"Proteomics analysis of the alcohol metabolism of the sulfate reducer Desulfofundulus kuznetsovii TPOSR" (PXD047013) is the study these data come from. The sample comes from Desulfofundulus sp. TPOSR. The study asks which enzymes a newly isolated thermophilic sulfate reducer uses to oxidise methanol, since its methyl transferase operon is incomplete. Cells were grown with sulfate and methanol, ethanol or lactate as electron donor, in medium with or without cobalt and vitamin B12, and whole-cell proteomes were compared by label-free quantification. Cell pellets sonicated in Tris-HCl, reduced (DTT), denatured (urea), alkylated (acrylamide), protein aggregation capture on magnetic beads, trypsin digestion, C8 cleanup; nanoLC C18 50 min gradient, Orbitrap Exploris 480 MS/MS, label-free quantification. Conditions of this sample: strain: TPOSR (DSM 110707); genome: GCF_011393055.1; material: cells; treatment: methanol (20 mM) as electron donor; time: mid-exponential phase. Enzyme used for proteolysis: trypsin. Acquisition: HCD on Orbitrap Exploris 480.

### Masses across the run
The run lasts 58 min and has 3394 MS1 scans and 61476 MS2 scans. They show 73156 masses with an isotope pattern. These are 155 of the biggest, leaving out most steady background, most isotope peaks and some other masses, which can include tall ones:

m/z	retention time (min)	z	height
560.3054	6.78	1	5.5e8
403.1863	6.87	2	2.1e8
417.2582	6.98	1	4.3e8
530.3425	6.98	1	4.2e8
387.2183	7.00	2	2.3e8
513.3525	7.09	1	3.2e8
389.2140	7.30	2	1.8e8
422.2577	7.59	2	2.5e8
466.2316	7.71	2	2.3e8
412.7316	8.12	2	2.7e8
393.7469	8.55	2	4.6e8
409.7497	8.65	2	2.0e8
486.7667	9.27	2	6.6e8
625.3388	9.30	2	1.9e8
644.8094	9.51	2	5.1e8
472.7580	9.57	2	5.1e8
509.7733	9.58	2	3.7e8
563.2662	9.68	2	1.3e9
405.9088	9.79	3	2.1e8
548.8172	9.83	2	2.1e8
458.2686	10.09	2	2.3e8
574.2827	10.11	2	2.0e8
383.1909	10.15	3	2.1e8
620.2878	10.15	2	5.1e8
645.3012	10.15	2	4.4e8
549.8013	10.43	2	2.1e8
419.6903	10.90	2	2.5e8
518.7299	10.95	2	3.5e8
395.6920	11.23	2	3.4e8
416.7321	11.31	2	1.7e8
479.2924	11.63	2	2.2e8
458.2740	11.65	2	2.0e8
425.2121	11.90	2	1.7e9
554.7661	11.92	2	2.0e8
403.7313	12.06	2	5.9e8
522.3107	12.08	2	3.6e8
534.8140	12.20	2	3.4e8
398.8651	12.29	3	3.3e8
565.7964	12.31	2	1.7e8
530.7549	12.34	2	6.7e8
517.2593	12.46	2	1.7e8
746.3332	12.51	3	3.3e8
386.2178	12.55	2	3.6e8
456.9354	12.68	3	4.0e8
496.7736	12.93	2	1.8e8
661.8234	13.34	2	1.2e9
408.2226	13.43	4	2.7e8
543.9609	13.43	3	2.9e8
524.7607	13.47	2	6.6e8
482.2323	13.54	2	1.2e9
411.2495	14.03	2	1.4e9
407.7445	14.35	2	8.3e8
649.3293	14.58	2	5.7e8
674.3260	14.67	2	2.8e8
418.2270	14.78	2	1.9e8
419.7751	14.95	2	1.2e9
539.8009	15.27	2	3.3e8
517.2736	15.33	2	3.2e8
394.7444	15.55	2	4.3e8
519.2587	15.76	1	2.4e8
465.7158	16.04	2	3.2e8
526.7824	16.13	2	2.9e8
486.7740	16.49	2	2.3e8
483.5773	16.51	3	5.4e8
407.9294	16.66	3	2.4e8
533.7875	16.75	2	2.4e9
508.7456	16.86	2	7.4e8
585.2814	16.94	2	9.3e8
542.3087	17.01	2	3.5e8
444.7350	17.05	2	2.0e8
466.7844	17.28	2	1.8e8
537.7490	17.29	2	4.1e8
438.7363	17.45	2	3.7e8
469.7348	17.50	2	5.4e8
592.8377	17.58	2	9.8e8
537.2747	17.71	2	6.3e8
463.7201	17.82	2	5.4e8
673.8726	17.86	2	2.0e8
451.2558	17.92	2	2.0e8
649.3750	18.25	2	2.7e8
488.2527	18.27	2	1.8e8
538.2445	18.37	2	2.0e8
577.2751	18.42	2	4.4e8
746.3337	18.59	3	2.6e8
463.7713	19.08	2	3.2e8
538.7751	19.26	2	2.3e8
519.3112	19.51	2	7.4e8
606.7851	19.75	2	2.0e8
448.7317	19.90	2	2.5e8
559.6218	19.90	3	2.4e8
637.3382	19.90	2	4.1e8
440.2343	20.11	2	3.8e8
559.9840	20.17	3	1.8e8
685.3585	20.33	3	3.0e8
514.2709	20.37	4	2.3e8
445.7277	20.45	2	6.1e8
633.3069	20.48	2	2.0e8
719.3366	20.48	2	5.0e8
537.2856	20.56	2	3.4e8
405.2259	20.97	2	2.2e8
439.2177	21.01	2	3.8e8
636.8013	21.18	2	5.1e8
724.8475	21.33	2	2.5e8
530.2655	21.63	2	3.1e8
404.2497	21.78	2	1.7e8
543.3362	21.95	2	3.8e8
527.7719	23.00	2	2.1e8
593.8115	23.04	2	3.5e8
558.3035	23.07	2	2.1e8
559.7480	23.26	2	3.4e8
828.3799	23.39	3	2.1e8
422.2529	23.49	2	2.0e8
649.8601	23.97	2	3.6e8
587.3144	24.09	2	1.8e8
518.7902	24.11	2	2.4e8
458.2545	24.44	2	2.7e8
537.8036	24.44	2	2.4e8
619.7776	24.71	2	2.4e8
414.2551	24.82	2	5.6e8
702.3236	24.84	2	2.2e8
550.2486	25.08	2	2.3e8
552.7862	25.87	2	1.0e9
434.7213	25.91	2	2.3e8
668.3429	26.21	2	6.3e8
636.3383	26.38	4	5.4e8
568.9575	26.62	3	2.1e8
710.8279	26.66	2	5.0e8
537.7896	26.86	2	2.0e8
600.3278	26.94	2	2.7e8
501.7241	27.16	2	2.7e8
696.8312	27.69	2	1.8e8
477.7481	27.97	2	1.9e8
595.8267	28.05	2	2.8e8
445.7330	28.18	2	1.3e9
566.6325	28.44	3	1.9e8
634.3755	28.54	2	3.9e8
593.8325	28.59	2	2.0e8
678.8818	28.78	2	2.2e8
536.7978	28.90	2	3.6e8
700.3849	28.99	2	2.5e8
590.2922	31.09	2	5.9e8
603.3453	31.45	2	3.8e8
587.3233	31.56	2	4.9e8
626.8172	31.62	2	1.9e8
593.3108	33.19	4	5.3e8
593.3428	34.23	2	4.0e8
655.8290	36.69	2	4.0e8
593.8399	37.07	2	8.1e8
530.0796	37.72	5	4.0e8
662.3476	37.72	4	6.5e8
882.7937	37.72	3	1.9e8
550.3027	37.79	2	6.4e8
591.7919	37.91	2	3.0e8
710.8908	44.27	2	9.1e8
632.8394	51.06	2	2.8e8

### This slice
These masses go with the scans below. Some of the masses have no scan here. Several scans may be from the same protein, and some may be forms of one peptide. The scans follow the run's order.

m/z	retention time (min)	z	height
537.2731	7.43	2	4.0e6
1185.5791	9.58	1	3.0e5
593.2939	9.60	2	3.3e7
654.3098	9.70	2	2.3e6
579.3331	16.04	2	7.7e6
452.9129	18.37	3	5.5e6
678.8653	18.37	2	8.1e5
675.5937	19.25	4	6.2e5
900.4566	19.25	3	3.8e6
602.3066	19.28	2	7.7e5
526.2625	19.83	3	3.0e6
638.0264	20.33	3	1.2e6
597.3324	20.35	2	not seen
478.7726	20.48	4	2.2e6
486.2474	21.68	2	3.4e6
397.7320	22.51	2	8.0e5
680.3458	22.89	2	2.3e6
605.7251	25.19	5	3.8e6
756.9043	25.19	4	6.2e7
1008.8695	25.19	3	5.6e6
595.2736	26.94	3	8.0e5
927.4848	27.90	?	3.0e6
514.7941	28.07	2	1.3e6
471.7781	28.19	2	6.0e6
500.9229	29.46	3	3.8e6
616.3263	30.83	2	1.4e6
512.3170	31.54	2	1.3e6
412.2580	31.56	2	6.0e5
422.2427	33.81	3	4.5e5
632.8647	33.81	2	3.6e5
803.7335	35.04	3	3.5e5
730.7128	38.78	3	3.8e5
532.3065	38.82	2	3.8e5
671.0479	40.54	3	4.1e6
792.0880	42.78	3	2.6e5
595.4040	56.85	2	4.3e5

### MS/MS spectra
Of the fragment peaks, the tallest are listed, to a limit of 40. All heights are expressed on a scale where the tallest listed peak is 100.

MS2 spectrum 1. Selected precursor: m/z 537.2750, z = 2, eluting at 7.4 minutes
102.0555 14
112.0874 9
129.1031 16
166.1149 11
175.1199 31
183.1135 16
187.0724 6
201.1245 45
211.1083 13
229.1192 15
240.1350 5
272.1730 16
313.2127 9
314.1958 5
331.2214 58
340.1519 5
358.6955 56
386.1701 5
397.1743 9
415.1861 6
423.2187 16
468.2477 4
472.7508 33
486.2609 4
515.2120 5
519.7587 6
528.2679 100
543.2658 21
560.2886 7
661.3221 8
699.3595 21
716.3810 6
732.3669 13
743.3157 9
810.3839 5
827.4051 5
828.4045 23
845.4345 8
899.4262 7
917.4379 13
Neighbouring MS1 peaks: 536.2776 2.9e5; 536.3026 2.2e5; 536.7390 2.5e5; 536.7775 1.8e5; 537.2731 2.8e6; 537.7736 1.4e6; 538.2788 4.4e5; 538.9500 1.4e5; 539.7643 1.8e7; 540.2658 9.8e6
Rank 1: EVEGVNDRR 0.99
From: Bifunctional protein GlmU (glmU, A0A1M6CUI8, Desulfofundulus thermosubterraneus)
Assigned peaks: 102.0555: a1; 112.0874: imm(R-NH3); 175.1199: y1; 187.0724: internal EG; 201.1245: a2; 211.1083: b2-H2O; 229.1192: b2; 313.2127: y2-H2O; 314.1958: y2-NH3; 331.2214: y2; 340.1519: b3-H2O; 358.6955: y6++; 386.1701: internal GVND; 397.1743: b4-H2O; 415.1861: b4; 423.2187: y7++; 472.7508: y8++; 528.2679: parent-H2O++; 543.2658: y4-NH3; 560.2886: y4; 699.3595: y6-NH3; 716.3810: y6; 743.3157: b7; 827.4051: y7-H2O; 828.4045: y7-NH3; 845.4345: y7; 899.4262: b8

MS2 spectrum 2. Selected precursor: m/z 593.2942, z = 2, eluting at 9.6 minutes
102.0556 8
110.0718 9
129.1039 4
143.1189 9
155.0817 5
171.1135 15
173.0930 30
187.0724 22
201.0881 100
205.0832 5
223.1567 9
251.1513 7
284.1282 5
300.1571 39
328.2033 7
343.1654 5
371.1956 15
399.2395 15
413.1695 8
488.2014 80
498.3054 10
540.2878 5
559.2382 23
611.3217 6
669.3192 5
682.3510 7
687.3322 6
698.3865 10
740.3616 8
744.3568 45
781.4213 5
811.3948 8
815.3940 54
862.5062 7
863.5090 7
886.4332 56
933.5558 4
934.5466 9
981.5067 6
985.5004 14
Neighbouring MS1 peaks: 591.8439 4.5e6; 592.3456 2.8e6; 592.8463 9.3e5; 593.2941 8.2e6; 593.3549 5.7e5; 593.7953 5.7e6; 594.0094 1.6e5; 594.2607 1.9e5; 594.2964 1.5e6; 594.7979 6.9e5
Rank 1: AEVAAGKAPGEEG 0.99
From: NADH-quinone oxidoreductase subunit I (SAMN02745219_02984, A0A1M6KW33, Desulfofundulus thermosubterraneus)
Assigned peaks: 102.0556: imm(E); 143.1189: internal VA-CO; 155.0817: internal PG; 171.1135: internal VA; 173.0930: a2; 187.0724: y2-H2O; 201.0881: b2; 205.0832: y2; 284.1282: internal PGE; 300.1571: b3; 371.1956: b4; 413.1695: internal PGEE; 488.2014: y5; 559.2382: y6; 669.3192: y7-H2O; 687.3322: y7; 698.3865: b8; 744.3568: y8; 815.3940: y9; 886.4332: y10; 981.5067: b11; 985.5004: y11

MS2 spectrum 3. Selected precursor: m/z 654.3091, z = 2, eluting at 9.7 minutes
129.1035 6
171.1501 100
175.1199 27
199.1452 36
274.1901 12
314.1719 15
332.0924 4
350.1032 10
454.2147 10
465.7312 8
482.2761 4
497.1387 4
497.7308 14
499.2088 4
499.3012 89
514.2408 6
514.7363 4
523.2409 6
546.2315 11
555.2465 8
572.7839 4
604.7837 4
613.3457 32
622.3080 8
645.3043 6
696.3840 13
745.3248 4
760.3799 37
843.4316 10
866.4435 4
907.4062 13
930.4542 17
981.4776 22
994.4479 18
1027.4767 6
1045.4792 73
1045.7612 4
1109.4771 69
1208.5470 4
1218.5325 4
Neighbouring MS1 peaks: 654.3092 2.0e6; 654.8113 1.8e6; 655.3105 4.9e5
Rank 1: no reliable match

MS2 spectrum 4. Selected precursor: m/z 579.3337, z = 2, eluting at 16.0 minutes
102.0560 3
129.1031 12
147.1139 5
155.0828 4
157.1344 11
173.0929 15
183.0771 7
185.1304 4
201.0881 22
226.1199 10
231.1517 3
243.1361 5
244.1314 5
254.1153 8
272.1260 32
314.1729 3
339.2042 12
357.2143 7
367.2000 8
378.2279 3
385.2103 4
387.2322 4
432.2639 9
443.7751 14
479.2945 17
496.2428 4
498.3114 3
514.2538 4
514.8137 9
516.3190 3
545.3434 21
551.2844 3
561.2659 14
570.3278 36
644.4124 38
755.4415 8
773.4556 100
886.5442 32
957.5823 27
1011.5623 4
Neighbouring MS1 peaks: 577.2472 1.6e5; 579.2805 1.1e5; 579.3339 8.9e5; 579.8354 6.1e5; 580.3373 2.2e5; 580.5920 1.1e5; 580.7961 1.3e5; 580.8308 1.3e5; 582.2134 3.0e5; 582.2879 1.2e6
Rank 1: EAAIEVIREK 0.99
From: Fructose-bisphosphate aldolase, class II (SAMN02745219_02846, A0A1M6KCB1, Desulfofundulus thermosubterraneus)
Assigned peaks: 102.0560: a1; 129.1031: y1-H2O; 147.1139: y1; 157.1344: internal AI-CO; 173.0929: a2; 183.0771: b2-H2O; 185.1304: internal AI; 201.0881: b2; 243.1361: internal IE; 244.1314: a3; 254.1153: b3-H2O; 272.1260: b3; 314.1729: internal AIE; 357.2143: a4; 367.2000: b4-H2O; 378.2279: y6-H2O++; 385.2103: b4; 387.2322: y6++; 432.2639: y3; 443.7751: y7++; 479.2945: y8++; 496.2428: b5-H2O; 514.2538: b5; 514.8137: y9++; 545.3434: y4; 570.3278: parent-H2O++; 644.4124: y5; 755.4415: y6-H2O; 773.4556: y6; 886.5442: y7; 957.5823: y8; 1011.5623: b9

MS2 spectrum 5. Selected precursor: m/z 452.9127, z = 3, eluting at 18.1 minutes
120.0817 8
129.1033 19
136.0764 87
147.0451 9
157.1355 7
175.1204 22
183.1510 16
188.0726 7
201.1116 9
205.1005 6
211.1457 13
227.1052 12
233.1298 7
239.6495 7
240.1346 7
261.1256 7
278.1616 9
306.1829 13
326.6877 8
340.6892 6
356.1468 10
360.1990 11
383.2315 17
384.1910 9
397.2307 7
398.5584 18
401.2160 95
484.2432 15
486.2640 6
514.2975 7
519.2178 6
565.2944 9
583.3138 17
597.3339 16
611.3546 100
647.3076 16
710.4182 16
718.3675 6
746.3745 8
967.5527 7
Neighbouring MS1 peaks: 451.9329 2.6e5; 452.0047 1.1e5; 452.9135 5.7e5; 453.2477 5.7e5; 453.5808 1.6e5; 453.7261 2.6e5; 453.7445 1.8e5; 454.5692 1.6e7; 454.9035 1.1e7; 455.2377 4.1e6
Rank 1: YPEEKVPLPER 0.99
From: NADH-quinone oxidoreductase subunit I (SAMN02745219_02984, A0A1M6KW33, Desulfofundulus thermosubterraneus)
Assigned peaks: 136.0764: imm(Y); 175.1204: y1; 183.1510: internal PL-CO; 201.1116: y3++; 211.1457: internal PL; 227.1052: internal PE; 233.1298: a2; 261.1256: b2; 306.1829: y5++; 356.1468: internal PEE; 384.1910: y3-NH3; 398.5584: y10+++; 401.2160: y3; 484.2432: internal PEEK; 514.2975: y4; 519.2178: b4; 583.3138: internal PEEKV; 597.3339: y10++; 611.3546: y5; 647.3076: b5; 710.4182: y6; 746.3745: b6; 967.5527: y8

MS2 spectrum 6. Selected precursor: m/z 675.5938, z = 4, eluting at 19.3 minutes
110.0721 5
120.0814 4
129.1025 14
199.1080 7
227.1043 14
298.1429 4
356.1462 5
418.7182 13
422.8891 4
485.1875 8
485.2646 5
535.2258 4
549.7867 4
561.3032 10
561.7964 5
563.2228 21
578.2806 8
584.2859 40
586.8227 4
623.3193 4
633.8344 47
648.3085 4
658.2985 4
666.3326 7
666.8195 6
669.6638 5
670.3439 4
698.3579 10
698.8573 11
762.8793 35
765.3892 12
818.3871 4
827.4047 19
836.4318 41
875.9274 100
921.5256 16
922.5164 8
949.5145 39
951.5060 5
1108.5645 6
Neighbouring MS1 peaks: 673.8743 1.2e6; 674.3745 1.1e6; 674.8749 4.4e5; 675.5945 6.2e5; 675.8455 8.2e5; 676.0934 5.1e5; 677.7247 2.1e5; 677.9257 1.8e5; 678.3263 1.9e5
Rank 1: VDRPAPEALPEEEPAEAAAERPAGAR 0.90
From: NADH-quinone oxidoreductase subunit I (SAMN02745219_02984, A0A1M6KW33, Desulfofundulus thermosubterraneus)
Assigned peaks: 199.1080: internal PE-CO; 227.1043: internal PE; 298.1429: internal APE; 356.1462: internal PEE; 418.7182: b8++; 422.8891: y13+++; 485.1875: internal PEEE; 485.2646: y10++; 549.7867: y11++; 584.2859: y17+++; 633.8344: y13++; 698.3579: y14++; 698.8573: y14++ iso1; 762.8793: y15++; 765.3892: b7; 818.3871: y16-H2O++; 827.4047: y16++; 836.4318: b8; 875.9274: y17++; 921.5256: a9; 949.5145: b9; 951.5060: y10-H2O

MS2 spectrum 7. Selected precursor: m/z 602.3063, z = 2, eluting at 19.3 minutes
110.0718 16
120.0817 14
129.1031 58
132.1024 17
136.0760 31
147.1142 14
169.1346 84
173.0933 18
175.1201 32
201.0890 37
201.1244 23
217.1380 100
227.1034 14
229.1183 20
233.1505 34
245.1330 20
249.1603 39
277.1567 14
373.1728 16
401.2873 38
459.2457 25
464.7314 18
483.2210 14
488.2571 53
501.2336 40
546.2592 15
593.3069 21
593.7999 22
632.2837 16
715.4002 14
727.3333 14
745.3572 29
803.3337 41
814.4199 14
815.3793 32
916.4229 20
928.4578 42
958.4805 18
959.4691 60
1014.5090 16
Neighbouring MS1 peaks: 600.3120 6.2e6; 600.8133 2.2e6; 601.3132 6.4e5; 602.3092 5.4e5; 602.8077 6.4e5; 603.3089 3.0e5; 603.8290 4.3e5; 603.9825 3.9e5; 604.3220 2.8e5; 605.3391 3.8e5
Rank 1: LMDEKQPETL 0.99
From: Putative GTP cyclohydrolase 1 type 2, NIF3 family (SAMN02745219_01371, A0A1M6F5F7, Desulfofundulus thermosubterraneus)
Assigned peaks: 132.1024: y1; 217.1380: a2; 233.1505: y2; 245.1330: b2; 373.1728: internal DEK; 459.2457: y4; 501.2336: internal DEKQ; 715.4002: y6; 745.3572: b6; 959.4691: y8

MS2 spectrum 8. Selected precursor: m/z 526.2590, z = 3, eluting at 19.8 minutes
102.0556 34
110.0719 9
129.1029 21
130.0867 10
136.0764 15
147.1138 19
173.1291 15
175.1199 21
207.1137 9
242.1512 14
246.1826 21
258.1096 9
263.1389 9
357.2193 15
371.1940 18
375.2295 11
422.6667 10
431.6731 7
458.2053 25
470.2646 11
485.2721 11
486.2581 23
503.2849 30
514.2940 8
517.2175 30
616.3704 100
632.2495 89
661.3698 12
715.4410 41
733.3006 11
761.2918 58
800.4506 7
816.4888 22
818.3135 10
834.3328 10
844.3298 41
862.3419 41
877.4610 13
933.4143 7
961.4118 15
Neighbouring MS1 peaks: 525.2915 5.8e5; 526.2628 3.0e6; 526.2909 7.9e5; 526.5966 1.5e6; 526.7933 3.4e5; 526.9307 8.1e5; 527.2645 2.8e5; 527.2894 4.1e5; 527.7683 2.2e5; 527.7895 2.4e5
Rank 1: not identified

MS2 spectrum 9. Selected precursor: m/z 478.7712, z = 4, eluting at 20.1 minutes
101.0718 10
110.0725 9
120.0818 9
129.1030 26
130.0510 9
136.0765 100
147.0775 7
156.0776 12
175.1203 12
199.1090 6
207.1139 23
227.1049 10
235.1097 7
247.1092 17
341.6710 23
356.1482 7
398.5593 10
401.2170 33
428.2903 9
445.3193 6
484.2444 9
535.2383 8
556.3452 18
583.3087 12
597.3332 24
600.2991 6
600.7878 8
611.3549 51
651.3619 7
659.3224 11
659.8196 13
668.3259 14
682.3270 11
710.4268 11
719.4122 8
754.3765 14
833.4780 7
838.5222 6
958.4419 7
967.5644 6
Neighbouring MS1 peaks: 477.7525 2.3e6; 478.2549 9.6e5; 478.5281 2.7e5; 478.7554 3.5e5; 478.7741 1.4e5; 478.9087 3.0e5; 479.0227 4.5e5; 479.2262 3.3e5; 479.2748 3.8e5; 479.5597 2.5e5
Relative to scan 5, the neutral mass is about 555.34 Da heavier. Recurring here: that scan's y1, y3, y5, y6, y8, y10++ and y10+++.
Rank 1: KVTVQYPEEKVPLPER 0.99
From: NADH-quinone oxidoreductase subunit I (SAMN02745219_02984, A0A1M6KW33, Desulfofundulus thermosubterraneus)
Assigned peaks: 101.0718: imm(Q); 136.0765: imm(Y); 175.1203: y1; 199.1090: internal PE-CO; 227.1049: internal PE; 356.1482: internal PEE; 398.5593: y10+++; 401.2170: y3; 428.2903: b4; 484.2444: internal PEEK; 556.3452: b5; 583.3087: internal PEEKV; 597.3332: y10++; 611.3549: y5; 651.3619: b11++; 710.4268: y6; 719.4122: b6; 838.5222: y7; 967.5644: y8

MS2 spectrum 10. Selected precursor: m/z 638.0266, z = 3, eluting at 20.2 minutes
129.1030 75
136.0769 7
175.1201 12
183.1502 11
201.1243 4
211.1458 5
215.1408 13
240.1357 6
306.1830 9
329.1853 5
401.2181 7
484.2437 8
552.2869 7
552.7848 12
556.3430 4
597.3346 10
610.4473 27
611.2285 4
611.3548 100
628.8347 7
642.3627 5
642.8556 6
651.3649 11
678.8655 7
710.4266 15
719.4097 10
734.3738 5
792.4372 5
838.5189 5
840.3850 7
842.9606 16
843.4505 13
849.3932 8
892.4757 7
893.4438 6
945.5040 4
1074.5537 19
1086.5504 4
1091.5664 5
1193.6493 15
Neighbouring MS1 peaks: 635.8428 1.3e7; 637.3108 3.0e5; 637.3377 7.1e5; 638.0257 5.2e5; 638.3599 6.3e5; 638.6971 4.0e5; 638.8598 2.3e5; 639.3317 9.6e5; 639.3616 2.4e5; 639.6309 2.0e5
Same neutral mass as scan 9, in a different charge state and at about the same time. Recurring here: scan 9's b6, b11++, y1, y3, y5, y6, y7 and y10++.
Rank 1: KVTVQYPEEKVPLPER 0.99
From: NADH-quinone oxidoreductase subunit I (SAMN02745219_02984, A0A1M6KW33, Desulfofundulus thermosubterraneus)
Assigned peaks: 136.0769: imm(Y); 175.1201: y1; 201.1243: internal VT; 211.1458: b2-NH3; 306.1830: y5++; 329.1853: internal TVQ; 401.2181: y3; 484.2437: internal PEEK; 556.3430: b5; 597.3346: y10++; 611.3548: y5; 642.3627: b11-H2O++; 642.8556: b11-NH3++; 651.3649: b11++; 678.8655: y11++; 710.4266: y6; 719.4097: b6; 734.3738: y12-NH3++; 792.4372: y13++; 838.5189: y7; 842.9606: y14++; 892.4757: y15++; 945.5040: b8; 1074.5537: b9; 1193.6493: y10

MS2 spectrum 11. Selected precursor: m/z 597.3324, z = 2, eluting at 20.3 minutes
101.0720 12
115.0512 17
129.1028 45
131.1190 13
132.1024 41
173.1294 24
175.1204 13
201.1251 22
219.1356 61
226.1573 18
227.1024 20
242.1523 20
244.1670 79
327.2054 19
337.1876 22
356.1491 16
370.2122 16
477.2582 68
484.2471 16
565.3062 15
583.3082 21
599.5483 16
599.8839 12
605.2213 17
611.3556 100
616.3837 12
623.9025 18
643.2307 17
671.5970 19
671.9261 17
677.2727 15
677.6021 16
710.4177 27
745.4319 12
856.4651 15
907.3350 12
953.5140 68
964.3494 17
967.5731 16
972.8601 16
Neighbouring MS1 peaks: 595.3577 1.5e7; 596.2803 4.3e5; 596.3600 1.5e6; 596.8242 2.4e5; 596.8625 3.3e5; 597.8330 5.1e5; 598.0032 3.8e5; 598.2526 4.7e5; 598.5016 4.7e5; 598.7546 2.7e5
Against scan 5, the neutral mass is about 163.07 Da lighter. The peaks in common include scan 5's y1, y5, y6 and y8. Shifted by that mass: that scan's b4 to 356.1491 (b3 here), b5 to 484.2471 (b4 here), b6 to 583.3082 (b5 here).
Rank 1: PEEKVPLPER 0.98
From: NADH-quinone oxidoreductase subunit I (SAMN02745219_02984, A0A1M6KW33, Desulfofundulus thermosubterraneus)
Assigned peaks: 175.1204: y1; 227.1024: b2; 356.1491: b3; 484.2471: b4; 565.3062: b5-H2O; 583.3082: b5; 611.3556: y5; 710.4177: y6; 967.5731: y8

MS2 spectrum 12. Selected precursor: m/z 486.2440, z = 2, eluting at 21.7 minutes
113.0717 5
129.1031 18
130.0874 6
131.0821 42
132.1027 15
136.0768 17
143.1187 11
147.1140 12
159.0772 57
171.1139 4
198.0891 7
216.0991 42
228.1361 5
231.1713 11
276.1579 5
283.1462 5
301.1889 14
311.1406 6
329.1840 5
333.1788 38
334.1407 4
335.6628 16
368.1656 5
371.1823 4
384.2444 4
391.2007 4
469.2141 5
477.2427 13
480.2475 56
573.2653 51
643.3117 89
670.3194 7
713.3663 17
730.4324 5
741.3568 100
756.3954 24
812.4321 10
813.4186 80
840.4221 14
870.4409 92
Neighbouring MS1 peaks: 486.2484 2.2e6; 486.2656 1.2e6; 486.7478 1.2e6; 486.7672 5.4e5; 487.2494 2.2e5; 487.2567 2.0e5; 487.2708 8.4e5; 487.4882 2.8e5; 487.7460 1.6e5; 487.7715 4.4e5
Rank 1: TGGLYFGEK 0.90
From: 3-isopropylmalate dehydrogenase (leuB, A0A1M6E4N2, Desulfofundulus thermosubterraneus)
Assigned peaks: 129.1031: y1-H2O; 130.0874: y1-NH3; 131.0821: a2; 136.0768: imm(Y); 143.1187: internal GL-CO; 147.1140: y1; 159.0772: b2; 171.1139: internal GL; 198.0891: b3-H2O; 216.0991: b3; 228.1361: internal GGL; 276.1579: y2; 283.1462: internal YF-CO; 301.1889: a4; 311.1406: internal YF; 329.1840: b4; 333.1788: y3; 334.1407: internal FGE; 368.1656: internal YFG; 391.2007: internal GGLY; 477.2427: parent-H2O++; 480.2475: y4; 643.3117: y5; 756.3954: y6; 813.4186: y7; 870.4409: y8

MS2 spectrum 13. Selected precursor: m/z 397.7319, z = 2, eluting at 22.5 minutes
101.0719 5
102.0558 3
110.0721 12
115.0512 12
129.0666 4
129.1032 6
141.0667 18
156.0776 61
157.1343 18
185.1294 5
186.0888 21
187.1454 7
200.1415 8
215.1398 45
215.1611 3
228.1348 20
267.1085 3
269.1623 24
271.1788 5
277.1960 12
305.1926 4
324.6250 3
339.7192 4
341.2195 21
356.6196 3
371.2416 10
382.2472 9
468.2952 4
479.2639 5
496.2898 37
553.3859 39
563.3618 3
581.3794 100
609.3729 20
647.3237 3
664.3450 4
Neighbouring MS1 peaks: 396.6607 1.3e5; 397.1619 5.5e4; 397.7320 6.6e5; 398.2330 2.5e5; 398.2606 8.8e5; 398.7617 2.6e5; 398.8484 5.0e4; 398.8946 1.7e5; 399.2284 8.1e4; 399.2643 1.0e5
Rank 1: GGALNLIH 0.99
From: Flagellar biosynthesis protein FlhF (SAMN02745219_01568, A0A1M6FVQ5, Desulfofundulus thermosubterraneus)
Assigned peaks: 110.0721: imm(H); 115.0512: b2; 156.0776: y1; 186.0888: b3; 269.1623: y2; 305.1926: y5++; 341.2195: internal LNL; 382.2472: y3; 479.2639: y4-NH3; 496.2898: y4; 609.3729: y5

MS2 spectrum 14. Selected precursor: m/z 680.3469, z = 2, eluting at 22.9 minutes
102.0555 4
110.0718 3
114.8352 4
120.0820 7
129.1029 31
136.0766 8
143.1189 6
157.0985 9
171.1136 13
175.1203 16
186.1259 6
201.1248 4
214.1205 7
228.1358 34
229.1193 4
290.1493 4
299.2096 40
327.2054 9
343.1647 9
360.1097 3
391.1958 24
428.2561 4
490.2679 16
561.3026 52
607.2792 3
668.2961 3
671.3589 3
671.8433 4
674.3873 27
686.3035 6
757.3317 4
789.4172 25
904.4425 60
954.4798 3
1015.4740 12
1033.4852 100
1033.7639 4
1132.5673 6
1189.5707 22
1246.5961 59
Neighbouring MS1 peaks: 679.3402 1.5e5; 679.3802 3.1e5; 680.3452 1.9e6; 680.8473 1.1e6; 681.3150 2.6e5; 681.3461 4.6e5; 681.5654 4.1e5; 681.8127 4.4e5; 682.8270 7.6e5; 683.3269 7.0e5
Rank 1: IGGVEDDIAVTDR 0.99
From: Fructose-bisphosphate aldolase, class II (SAMN02745219_02846, A0A1M6KCB1, Desulfofundulus thermosubterraneus)
Assigned peaks: 102.0555: imm(E); 129.1029: internal GV-CO; 143.1189: a2; 157.0985: internal GV; 171.1136: b2; 175.1203: y1; 201.1248: internal VT; 214.1205: internal GGV; 228.1358: b3; 229.1193: internal VE; 290.1493: y2; 299.2096: a4; 327.2054: b4; 343.1647: internal GGVE; 391.1958: y3; 490.2679: y4; 561.3026: y5; 668.2961: b7-H2O; 674.3873: y6; 686.3035: b7; 789.4172: y7; 904.4425: y8; 1015.4740: y9-H2O; 1033.4852: y9; 1189.5707: y11; 1246.5961: y12

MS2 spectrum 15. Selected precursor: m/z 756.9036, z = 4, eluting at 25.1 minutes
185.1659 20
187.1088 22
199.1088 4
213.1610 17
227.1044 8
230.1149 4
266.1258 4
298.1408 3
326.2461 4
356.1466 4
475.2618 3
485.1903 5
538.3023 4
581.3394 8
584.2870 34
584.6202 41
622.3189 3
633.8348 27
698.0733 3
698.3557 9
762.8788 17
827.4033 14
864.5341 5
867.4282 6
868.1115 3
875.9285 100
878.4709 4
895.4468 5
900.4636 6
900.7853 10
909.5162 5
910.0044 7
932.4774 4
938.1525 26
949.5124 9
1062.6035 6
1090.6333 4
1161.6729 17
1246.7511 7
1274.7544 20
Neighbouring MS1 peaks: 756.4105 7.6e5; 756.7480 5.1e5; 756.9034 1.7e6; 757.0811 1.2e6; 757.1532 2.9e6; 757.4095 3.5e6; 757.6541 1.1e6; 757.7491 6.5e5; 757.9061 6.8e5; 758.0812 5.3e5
Relative to scan 6, this peptide measures about 325.24 Da heavier. Recurring here: that scan's y13++, y14++, y15++, y16++, y17++ and y17+++. Shifted by that mass, divided by the ion's charge: that scan's b7 to 1090.6333 (b10 here), b8 to 1161.6729 (b11 here), b8++ to 581.3394 (b11++ here), b9 to 1274.7544 (b12 here).
Rank 1: LVLVDRPAPEALPEEEPAEAAAERPAGAR 0.90
From: NADH-quinone oxidoreductase subunit I (SAMN02745219_02984, A0A1M6KW33, Desulfofundulus thermosubterraneus)
Assigned peaks: 185.1659: a2; 199.1088: internal PE-CO; 213.1610: b2; 227.1044: internal PE; 298.1408: internal APE; 326.2461: b3; 356.1466: internal PEE; 485.1903: internal PEEE; 581.3394: b11++; 584.2870: y17+++; 584.6202: y17+++ iso1; 633.8348: y13++; 698.3557: y14++; 762.8788: y15++; 827.4033: y16++; 864.5341: b8; 867.4282: y25+++; 875.9285: y17++; 900.4636: y26+++; 932.4774: y18++; 938.1525: y27+++; 1090.6333: b10; 1161.6729: b11; 1274.7544: b12

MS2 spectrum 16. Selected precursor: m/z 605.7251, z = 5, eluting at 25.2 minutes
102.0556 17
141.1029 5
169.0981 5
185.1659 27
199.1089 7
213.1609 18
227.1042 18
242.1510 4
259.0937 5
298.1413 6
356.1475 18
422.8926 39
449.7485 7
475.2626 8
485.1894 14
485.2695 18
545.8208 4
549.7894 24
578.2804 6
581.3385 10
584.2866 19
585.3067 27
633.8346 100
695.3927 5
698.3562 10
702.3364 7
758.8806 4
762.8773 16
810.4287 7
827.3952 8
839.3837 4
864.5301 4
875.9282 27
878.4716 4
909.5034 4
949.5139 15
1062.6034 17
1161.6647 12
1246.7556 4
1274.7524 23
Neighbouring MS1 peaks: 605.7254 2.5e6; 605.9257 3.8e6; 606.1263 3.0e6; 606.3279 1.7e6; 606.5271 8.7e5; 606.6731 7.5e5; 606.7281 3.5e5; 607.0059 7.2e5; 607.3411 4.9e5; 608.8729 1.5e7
Same neutral mass as scan 15, in a different charge state and at about the same time. Recurring here: scan 15's b11++, b12, y13++, y14++, y15++, y16++, y17++ and y17+++.
Rank 1: LVLVDRPAPEALPEEEPAEAAAERPAGAR 0.90
From: NADH-quinone oxidoreductase subunit I (SAMN02745219_02984, A0A1M6KW33, Desulfofundulus thermosubterraneus)
Assigned peaks: 102.0556: imm(E); 141.1029: internal PA-CO; 169.0981: internal PA; 185.1659: a2; 199.1089: internal PE-CO; 213.1609: b2; 227.1042: internal PE; 259.0937: internal EE; 298.1413: internal APE; 356.1475: internal PEE; 422.8926: y13+++; 449.7485: y9++; 485.1894: internal PEEE; 485.2695: y10++; 545.8208: b10++; 549.7894: y11++; 581.3385: b11++; 584.2866: y17+++; 585.3067: y12++; 633.8346: y13++; 698.3562: y14++; 762.8773: y15++; 810.4287: y8-NH3; 827.3952: y16++; 864.5301: b8; 875.9282: y17++; 1161.6647: b11; 1246.7556: a12; 1274.7524: b12

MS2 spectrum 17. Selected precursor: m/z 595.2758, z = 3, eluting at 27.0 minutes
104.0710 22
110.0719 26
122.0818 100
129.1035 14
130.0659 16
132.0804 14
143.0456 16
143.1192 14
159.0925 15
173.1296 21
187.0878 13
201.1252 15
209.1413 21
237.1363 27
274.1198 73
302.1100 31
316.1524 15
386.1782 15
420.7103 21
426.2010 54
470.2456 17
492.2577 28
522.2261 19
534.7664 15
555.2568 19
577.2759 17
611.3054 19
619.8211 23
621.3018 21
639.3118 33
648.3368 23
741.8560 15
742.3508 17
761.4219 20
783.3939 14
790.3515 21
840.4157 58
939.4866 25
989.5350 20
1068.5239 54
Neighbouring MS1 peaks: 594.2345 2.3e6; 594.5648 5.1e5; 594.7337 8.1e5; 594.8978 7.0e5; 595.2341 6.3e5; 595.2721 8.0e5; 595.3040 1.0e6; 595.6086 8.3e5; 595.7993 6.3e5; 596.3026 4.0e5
Rank 1: DWDEGIEVGGPHGPYR 0.90
From: Glutamate--tRNA ligase (gltX, A0A1M6G3F8, Desulfofundulus thermosubterraneus)
Assigned peaks: 110.0719: imm(H); 159.0925: imm(W); 274.1198: a2; 420.7103: y8++; 470.2456: y9++; 492.2577: y4; 534.7664: y10++; 611.3054: y12-NH3++; 619.8211: y12++; 741.8560: y14++; 742.3508: y14++ iso1; 783.3939: y7; 840.4157: y8; 939.4866: y9; 1068.5239: y10

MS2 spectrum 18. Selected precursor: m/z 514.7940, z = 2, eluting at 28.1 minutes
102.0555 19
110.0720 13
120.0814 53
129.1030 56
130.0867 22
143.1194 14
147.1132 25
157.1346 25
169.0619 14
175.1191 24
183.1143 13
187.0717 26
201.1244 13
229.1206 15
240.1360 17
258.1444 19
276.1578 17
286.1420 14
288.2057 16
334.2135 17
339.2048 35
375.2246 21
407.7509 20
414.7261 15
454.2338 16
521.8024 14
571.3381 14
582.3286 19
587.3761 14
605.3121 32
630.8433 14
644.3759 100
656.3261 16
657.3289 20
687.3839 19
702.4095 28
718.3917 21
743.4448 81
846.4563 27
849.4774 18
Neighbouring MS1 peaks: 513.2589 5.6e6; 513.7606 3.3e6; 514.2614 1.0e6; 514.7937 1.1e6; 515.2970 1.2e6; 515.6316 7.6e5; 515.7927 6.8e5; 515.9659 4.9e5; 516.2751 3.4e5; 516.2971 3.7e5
Rank 1: EGVVENLLR 0.98
From: Flagellar biosynthesis protein FlhF (SAMN02745219_01568, A0A1M6FVQ5, Desulfofundulus thermosubterraneus)
Assigned peaks: 102.0555: a1; 169.0619: b2-H2O; 175.1191: y1; 187.0717: b2; 258.1444: a3; 286.1420: b3; 288.2057: y2; 644.3759: y5; 743.4448: y6

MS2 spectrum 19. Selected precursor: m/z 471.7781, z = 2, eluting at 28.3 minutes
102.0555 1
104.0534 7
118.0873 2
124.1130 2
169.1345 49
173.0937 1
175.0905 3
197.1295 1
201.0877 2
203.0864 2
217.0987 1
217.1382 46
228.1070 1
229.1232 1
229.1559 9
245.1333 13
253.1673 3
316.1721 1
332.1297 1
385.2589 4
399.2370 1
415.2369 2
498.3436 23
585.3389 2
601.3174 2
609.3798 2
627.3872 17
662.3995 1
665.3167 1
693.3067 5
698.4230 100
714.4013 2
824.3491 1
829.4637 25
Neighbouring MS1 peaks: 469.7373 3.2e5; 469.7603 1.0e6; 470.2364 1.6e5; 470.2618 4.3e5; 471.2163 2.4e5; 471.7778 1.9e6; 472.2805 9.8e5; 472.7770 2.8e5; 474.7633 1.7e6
Rank 1: LMAELRPL 0.99
From: 3-deoxy-D-arabinoheptulosonate-7-phosphate synthase (SAMN02745219_02015, A0A1M6HH68, Desulfofundulus thermosubterraneus)
Assigned peaks: 102.0555: imm(E); 104.0534: imm(M); 173.0937: internal AE-CO; 175.0905: internal MA-CO; 201.0877: internal AE; 203.0864: internal MA; 217.1382: a2; 229.1559: y2; 245.1333: b2; 316.1721: b3; 332.1297: internal MAE; 385.2589: y3; 399.2370: internal ELR; 415.2369: y7++; 498.3436: y4; 609.3798: y5-H2O; 627.3872: y5; 698.4230: y6; 714.4013: b6; 829.4637: y7

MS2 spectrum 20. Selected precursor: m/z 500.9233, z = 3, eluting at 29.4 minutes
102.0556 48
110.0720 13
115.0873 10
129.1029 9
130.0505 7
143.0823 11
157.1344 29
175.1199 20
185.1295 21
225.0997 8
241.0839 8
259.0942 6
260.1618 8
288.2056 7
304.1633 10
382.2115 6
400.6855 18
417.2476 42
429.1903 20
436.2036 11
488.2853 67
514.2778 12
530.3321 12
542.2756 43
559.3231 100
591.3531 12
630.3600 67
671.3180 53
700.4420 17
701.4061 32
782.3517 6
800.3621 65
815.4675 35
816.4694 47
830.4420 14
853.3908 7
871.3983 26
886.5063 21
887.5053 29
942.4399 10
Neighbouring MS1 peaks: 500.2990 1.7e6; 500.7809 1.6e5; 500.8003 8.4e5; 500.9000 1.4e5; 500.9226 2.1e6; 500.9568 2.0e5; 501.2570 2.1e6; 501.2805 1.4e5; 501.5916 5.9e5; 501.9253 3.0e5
Rank 1: HSFGLEEAAAAVE(+14.02)R 0.70
From: 3-isopropylmalate dehydrogenase (leuB, A0A1M6E4N2, Desulfofundulus thermosubterraneus), if the peptide is right
Assigned peaks: 102.0556: imm(E); 110.0720: imm(H); 115.0873: internal AA-CO; 143.0823: internal AA; 175.1199: y1; 225.0997: b2; 241.0839: internal EE-H2O; 259.0942: internal EE; 400.6855: b7++; 417.2476: y3; 429.1903: b4; 436.2036: b8++; 488.2853: y4; 514.2778: a5; 542.2756: b5; 559.3231: y5; 630.3600: y6; 671.3180: b6; 782.3517: b7-H2O; 800.3621: b7; 830.4420: y8; 853.3908: b8-H2O; 871.3983: b8; 942.4399: b9

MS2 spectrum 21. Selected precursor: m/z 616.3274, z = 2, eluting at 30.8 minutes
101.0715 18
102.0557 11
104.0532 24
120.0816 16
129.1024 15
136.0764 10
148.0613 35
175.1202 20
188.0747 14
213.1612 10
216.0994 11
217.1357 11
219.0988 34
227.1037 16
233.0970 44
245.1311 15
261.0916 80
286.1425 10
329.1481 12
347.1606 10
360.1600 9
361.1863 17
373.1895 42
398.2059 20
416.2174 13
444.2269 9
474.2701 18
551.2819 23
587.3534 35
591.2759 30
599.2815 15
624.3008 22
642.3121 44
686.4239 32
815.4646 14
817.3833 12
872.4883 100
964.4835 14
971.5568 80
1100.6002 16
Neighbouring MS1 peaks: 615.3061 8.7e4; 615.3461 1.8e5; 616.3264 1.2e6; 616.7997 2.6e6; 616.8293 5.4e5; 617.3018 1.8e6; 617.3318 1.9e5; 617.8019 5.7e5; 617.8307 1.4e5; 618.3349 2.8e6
Rank 1: MEVGEVLLADR 0.99
From: Putative GTP cyclohydrolase 1 type 2, NIF3 family (SAMN02745219_01371, A0A1M6F5F7, Desulfofundulus thermosubterraneus)
Assigned peaks: 102.0557: imm(E); 104.0532: imm(M); 175.1202: y1; 213.1612: internal VL; 233.0970: a2; 261.0916: b2; 286.1425: internal EVG; 360.1600: b3; 361.1863: y3; 474.2701: y4; 587.3534: y5; 686.4239: y6; 815.4646: y7; 872.4883: y8; 971.5568: y9; 1100.6002: y10

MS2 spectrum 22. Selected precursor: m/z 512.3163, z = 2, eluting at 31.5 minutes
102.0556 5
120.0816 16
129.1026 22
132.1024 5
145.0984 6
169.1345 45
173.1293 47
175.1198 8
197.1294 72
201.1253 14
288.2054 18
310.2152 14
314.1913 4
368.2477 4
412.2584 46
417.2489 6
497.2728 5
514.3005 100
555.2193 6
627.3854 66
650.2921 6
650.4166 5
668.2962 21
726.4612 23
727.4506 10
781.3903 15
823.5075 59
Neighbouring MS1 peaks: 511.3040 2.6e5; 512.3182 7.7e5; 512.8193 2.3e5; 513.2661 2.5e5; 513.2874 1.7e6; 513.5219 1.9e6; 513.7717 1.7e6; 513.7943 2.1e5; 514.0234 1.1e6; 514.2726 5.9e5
Rank 1: SLPVIPELR 0.65 or SLPVLPELR 0.35
I/L variants: identical fragment masses.
From: Adenine deaminase (ade, A0A1M6IH43, Desulfofundulus thermosubterraneus)
Assigned peaks for the first candidate: 102.0556: imm(E); 169.1345: internal PV-CO; 173.1293: a2; 175.1198: y1; 197.1294: internal PV; 201.1253: b2; 288.2054: y2; 310.2152: internal LPV; 412.2584: y7++; 417.2489: y3; 497.2728: y4-NH3; 514.3005: y4; 627.3854: y5; 726.4612: y6; 823.5075: y7

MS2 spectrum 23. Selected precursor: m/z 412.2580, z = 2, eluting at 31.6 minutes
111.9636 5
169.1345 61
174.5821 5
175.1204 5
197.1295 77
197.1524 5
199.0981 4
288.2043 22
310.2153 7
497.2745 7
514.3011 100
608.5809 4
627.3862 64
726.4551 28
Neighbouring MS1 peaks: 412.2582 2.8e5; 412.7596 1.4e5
Rank 1: PVIPELR 0.65 or PVLPELR 0.35
I/L variants: identical fragment masses.
From: Adenine deaminase (ade, A0A1M6IH43, Desulfofundulus thermosubterraneus)
Assigned peaks for the first candidate: 169.1345: a2; 175.1204: y1; 197.1295: b2; 288.2043: y2; 310.2153: b3; 497.2745: y4-NH3; 514.3011: y4; 627.3862: y5; 726.4551: y6

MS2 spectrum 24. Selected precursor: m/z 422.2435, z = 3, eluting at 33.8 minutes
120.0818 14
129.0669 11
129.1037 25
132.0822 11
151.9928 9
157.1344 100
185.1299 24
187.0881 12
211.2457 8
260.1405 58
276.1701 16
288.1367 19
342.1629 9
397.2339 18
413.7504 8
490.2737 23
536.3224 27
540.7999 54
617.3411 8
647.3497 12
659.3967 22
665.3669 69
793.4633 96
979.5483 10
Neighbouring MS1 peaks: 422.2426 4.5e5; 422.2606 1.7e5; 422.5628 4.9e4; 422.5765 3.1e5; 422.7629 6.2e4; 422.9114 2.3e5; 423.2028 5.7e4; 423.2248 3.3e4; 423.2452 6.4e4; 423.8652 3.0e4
Rank 1: AITWKELFTR 0.99
From: NADH-quinone oxidoreductase subunit I (SAMN02745219_02984, A0A1M6KW33, Desulfofundulus thermosubterraneus)
Assigned peaks: 120.0818: imm(F); 157.1344: a2; 185.1299: b2; 260.1405: internal TW-CO; 276.1701: y2; 288.1367: internal TW; 397.2339: y6++; 490.2737: y7++; 536.3224: y4; 540.7999: y8++; 647.3497: y5-H2O; 665.3669: y5; 793.4633: y6; 979.5483: y7

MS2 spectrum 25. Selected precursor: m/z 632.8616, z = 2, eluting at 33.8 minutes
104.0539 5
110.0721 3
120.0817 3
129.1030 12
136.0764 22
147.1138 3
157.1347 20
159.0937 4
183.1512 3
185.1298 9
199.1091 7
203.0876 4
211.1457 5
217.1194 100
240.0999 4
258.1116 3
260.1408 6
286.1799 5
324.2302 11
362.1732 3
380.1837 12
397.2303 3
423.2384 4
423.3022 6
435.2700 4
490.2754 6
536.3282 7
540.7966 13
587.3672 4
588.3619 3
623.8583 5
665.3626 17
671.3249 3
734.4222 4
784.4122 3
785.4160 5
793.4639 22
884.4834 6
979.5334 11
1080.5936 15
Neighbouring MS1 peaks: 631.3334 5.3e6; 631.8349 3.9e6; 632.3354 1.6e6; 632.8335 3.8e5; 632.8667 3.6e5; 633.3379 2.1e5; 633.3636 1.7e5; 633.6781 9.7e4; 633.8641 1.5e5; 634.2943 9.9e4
Same neutral mass as scan 24, in a different charge state and at about the same time. The peaks in common include that scan's b2, y4, y5, y6, y6++, y7, y7++ and y8++.
Rank 1: AITWKELFTR 0.99
From: NADH-quinone oxidoreductase subunit I (SAMN02745219_02984, A0A1M6KW33, Desulfofundulus thermosubterraneus)
Assigned peaks: 120.0817: imm(F); 157.1347: a2; 159.0937: imm(W); 185.1298: b2; 286.1799: b3; 397.2303: y6++; 423.2384: y3; 490.2754: y7++; 536.3282: y4; 540.7966: y8++; 623.8583: parent-H2O++; 665.3626: y5; 793.4639: y6; 979.5334: y7; 1080.5936: y8

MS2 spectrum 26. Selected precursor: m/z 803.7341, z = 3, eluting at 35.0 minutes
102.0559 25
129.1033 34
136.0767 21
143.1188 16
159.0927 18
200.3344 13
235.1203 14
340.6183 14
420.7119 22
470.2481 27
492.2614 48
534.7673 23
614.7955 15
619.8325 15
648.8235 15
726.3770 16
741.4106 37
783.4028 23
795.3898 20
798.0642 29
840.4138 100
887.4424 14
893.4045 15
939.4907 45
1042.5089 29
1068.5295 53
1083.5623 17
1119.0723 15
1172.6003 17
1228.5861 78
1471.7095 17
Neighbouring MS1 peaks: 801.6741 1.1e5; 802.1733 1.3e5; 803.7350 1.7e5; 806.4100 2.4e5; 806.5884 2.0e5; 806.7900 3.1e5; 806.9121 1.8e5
Compared with scan 17, the neutral mass is about 625.37 Da heavier. Shared peaks include that scan's y4, y7, y8, y8++, y9, y9++, y10 and y10++.
Rank 1: RWLGLDWDEGIEVGGPHGPYR 0.90
From: Glutamate--tRNA ligase (gltX, A0A1M6G3F8, Desulfofundulus thermosubterraneus)
Assigned peaks: 102.0559: imm(E); 136.0767: imm(Y); 159.0927: imm(W); 235.1203: internal PH; 420.7119: y8++; 470.2481: y9++; 492.2614: y4; 534.7673: y10++; 614.7955: b10++; 726.3770: y6; 741.4106: b6; 783.4028: y7; 798.0642: parent-NH3+++; 840.4138: y8; 939.4907: y9; 1042.5089: b8; 1068.5295: y10; 1228.5861: b10

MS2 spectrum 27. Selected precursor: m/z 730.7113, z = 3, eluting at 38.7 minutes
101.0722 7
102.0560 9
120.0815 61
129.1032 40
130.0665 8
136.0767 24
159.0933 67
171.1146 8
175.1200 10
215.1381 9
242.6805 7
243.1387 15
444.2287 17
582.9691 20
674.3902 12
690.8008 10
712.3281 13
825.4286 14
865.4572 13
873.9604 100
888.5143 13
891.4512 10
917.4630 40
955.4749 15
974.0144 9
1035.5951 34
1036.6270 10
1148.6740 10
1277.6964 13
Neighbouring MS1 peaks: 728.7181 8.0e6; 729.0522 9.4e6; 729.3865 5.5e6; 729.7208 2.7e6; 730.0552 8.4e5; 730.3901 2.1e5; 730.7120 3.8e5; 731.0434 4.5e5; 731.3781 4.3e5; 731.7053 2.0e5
Rank 1: LGWSPGGEEEIFTLEELKR 0.99
From: Glutamate--tRNA ligase (gltX, A0A1M6G3F8, Desulfofundulus thermosubterraneus)
Assigned peaks: 102.0560: imm(E); 120.0815: imm(F); 159.0933: imm(W); 171.1146: b2; 175.1200: y1; 444.2287: b4; 674.3902: y5; 825.4286: y14++; 865.4572: y15-NH3++; 873.9604: y15++; 888.5143: y7; 917.4630: y16++; 1035.5951: y8; 1148.6740: y9; 1277.6964: y10

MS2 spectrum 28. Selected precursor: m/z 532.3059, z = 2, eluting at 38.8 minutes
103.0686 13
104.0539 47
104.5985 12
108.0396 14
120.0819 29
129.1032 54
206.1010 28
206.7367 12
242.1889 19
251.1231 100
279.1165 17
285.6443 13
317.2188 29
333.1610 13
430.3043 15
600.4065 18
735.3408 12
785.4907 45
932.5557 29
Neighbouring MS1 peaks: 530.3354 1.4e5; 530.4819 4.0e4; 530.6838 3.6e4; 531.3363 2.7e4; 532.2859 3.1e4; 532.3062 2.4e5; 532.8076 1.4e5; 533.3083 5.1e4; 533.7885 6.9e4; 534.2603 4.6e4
Rank 1: MFGQGLLKGL 0.99
From: NADH-quinone oxidoreductase subunit I (SAMN02745219_02984, A0A1M6KW33, Desulfofundulus thermosubterraneus)
Assigned peaks: 104.0539: imm(M); 120.0819: imm(F); 242.1889: internal LK; 251.1231: a2; 279.1165: b2; 317.2188: y3; 430.3043: y4; 600.4065: y6; 785.4907: y8; 932.5557: y9

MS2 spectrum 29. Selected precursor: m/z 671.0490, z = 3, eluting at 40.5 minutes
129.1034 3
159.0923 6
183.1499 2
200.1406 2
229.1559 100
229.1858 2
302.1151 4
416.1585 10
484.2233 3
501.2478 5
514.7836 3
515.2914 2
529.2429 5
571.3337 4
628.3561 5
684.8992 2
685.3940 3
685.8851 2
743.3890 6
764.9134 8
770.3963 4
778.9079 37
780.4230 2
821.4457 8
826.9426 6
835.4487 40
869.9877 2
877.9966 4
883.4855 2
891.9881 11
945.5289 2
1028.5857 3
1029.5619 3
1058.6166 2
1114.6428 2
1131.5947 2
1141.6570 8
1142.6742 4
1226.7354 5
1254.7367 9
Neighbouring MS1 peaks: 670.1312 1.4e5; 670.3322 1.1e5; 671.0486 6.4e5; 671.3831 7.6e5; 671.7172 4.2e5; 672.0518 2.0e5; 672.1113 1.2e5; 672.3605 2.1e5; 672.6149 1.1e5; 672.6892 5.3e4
Rank 1: WDNLPVHLRPEAGALLPL 0.90
From: 3-isopropylmalate dehydrogenase (leuB, A0A1M6E4N2, Desulfofundulus thermosubterraneus)
Assigned peaks: 159.0923: imm(W); 229.1559: y2; 302.1151: b2; 416.1585: b3; 501.2478: a4; 529.2429: b4; 743.3890: b13++; 770.3963: b14-NH3++; 778.9079: b14++; 826.9426: b15-NH3++; 835.4487: b15++; 883.4855: b16-NH3++; 891.9881: b16++

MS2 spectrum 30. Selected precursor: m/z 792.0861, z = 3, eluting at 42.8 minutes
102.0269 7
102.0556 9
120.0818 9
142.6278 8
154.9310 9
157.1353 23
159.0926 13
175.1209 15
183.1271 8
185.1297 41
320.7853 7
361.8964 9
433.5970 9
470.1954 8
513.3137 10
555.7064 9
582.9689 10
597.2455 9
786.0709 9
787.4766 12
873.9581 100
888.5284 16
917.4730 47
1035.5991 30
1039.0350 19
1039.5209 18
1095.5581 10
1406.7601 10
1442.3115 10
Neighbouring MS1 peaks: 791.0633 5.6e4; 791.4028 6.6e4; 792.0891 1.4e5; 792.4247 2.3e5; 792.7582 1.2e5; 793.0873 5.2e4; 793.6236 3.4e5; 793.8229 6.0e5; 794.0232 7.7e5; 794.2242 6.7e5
Against scan 27, this peptide measures about 184.12 Da heavier. The peaks in common include scan 27's y1, y7, y8, y15++ and y16++.
Rank 1: ALLGWSPGGEEEIFTLEELKR 0.90
From: Glutamate--tRNA ligase (gltX, A0A1M6G3F8, Desulfofundulus thermosubterraneus)
Assigned peaks: 102.0556: imm(E); 120.0818: imm(F); 157.1353: a2; 159.0926: imm(W); 175.1209: y1; 185.1297: b2; 470.1954: internal PGGEE; 786.0709: parent-H2O+++; 787.4766: y6; 873.9581: y15++; 888.5284: y7; 917.4730: y16++; 1035.5991: y8; 1039.0350: y18++; 1095.5581: y19++; 1406.7601: y11

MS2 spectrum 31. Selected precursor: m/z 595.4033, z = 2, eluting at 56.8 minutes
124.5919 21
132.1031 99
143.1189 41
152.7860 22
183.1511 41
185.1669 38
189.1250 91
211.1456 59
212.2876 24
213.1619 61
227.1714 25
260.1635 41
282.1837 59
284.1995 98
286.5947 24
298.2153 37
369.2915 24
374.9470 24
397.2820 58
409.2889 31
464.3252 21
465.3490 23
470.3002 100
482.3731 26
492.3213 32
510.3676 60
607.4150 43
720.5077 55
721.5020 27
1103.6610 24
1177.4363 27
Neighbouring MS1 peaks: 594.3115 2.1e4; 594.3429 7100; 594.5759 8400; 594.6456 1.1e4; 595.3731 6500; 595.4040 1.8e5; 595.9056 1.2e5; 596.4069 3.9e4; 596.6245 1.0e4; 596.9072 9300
Rank 1: VLALLPLPIAGL 0.99
From: Adenine deaminase (ade, A0A1M6IH43, Desulfofundulus thermosubterraneus)
Assigned peaks: 132.1031: y1; 183.1511: internal LP-CO; 185.1669: a2; 189.1250: y2; 211.1456: internal LP; 213.1619: b2; 260.1635: y3; 282.1837: internal PIA; 284.1995: b3; 298.2153: internal LAL; 369.2915: a4; 397.2820: b4; 470.3002: y5; 482.3731: a5; 492.3213: internal PLPIA; 510.3676: b5; 607.4150: b6; 720.5077: b7

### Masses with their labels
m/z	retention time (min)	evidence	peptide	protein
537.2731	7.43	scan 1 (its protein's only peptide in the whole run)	EVEGVNDRR	glmU (rests on one peptide)
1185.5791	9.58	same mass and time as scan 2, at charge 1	AEVAAGKAPGEEG	NADH-quinone oxidoreductase subunit I (A0A1M6KW33)
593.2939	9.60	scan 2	AEVAAGKAPGEEG	NADH-quinone oxidoreductase subunit I (A0A1M6KW33)
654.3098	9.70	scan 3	not assigned	-
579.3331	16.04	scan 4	EAAIEVIREK	Fructose-bisphosphate aldolase, class II (A0A1M6KCB1)
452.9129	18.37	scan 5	YPEEKVPLPER	NADH-quinone oxidoreductase subunit I (A0A1M6KW33)
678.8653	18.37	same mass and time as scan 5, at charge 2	YPEEKVPLPER	NADH-quinone oxidoreductase subunit I (A0A1M6KW33)
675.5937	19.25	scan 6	VDRPAPEALPEEEPAEAAAERPAGAR	NADH-quinone oxidoreductase subunit I (A0A1M6KW33)
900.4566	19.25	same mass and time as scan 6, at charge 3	VDRPAPEALPEEEPAEAAAERPAGAR	NADH-quinone oxidoreductase subunit I (A0A1M6KW33)
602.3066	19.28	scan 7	LMDEKQPETL	Putative GTP cyclohydrolase 1 type 2, NIF3 family (A0A1M6F5F7)
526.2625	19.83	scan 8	not assigned	-
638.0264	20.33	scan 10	KVTVQYPEEKVPLPER	NADH-quinone oxidoreductase subunit I (A0A1M6KW33)
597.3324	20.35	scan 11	PEEKVPLPER	NADH-quinone oxidoreductase subunit I (A0A1M6KW33)
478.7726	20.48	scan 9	KVTVQYPEEKVPLPER	NADH-quinone oxidoreductase subunit I (A0A1M6KW33)
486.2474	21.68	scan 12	TGGLYFGEK	leuB
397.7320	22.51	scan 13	GGALNLIH	Flagellar biosynthesis protein FlhF (A0A1M6FVQ5)
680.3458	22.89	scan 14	IGGVEDDIAVTDR	Fructose-bisphosphate aldolase, class II (A0A1M6KCB1)
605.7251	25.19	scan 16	LVLVDRPAPEALPEEEPAEAAAERPAGAR	NADH-quinone oxidoreductase subunit I (A0A1M6KW33)
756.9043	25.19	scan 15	LVLVDRPAPEALPEEEPAEAAAERPAGAR	NADH-quinone oxidoreductase subunit I (A0A1M6KW33)
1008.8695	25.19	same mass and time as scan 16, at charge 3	LVLVDRPAPEALPEEEPAEAAAERPAGAR	NADH-quinone oxidoreductase subunit I (A0A1M6KW33)
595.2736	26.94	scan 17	DWDEGIEVGGPHGPYR	gltX
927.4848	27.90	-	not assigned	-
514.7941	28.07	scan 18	EGVVENLLR	Flagellar biosynthesis protein FlhF (A0A1M6FVQ5)
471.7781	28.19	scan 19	LMAELRPL	3-deoxy-D-arabinoheptulosonate-7-phosphate synthase (A0A1M6HH68)
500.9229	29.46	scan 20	HSFGLEEAAAAVE(+14.02)R (uncertain)	leuB, if the peptide is right
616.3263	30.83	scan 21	MEVGEVLLADR	Putative GTP cyclohydrolase 1 type 2, NIF3 family (A0A1M6F5F7)
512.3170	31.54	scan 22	SLPVIPELR (I or L uncertain)	ade
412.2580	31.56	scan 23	PVIPELR (I or L uncertain)	ade
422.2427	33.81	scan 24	AITWKELFTR	NADH-quinone oxidoreductase subunit I (A0A1M6KW33)
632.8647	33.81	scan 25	AITWKELFTR	NADH-quinone oxidoreductase subunit I (A0A1M6KW33)
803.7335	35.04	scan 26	RWLGLDWDEGIEVGGPHGPYR	gltX
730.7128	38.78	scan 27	LGWSPGGEEEIFTLEELKR	gltX
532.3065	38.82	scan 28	MFGQGLLKGL	NADH-quinone oxidoreductase subunit I (A0A1M6KW33)
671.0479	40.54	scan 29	WDNLPVHLRPEAGALLPL	leuB
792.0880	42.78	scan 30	ALLGWSPGGEEEIFTLEELKR	gltX
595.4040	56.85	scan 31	VLALLPLPIAGL	ade

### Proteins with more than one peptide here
- Scans 2, 5, 6, 9, 10, 11, 15, 16, 24, 25 and 28: 8 peptides of NADH-quinone oxidoreductase subunit I (SAMN02745219_02984, A0A1M6KW33, Desulfofundulus thermosubterraneus). These scans cover residues 1-36, 119-147 and 153-165 of its 165 residues.
- Scans 4 and 14: 2 peptides of Fructose-bisphosphate aldolase, class II (SAMN02745219_02846, A0A1M6KCB1, Desulfofundulus thermosubterraneus). These scans cover residues 138-150 and 265-274 of its 286 residues.
- Scans 7 and 21: 2 peptides of Putative GTP cyclohydrolase 1 type 2, NIF3 family (SAMN02745219_01371, A0A1M6F5F7, Desulfofundulus thermosubterraneus). These scans cover residues 79-89 and 186-195 of its 318 residues.
- Scans 12 and 29: 2 peptides of 3-isopropylmalate dehydrogenase (leuB, A0A1M6E4N2, Desulfofundulus thermosubterraneus). These scans cover residues 79-96 and 138-146 of its 361 residues. Scan 20 may belong here too.
- Scans 13 and 18: 2 peptides of Flagellar biosynthesis protein FlhF (SAMN02745219_01568, A0A1M6FVQ5, Desulfofundulus thermosubterraneus). These scans cover residues 178-186 and 376-383 of its 428 residues.
- Scans 17, 26, 27 and 30: 4 peptides of Glutamate--tRNA ligase (gltX, A0A1M6G3F8, Desulfofundulus thermosubterraneus). These scans cover residues 63-83 and 279-299 of its 482 residues.
- Scans 22, 23 and 31: 3 peptides of Adenine deaminase (ade, A0A1M6IH43, Desulfofundulus thermosubterraneus). These scans cover residues 521-532 and 570-578 of its 601 residues.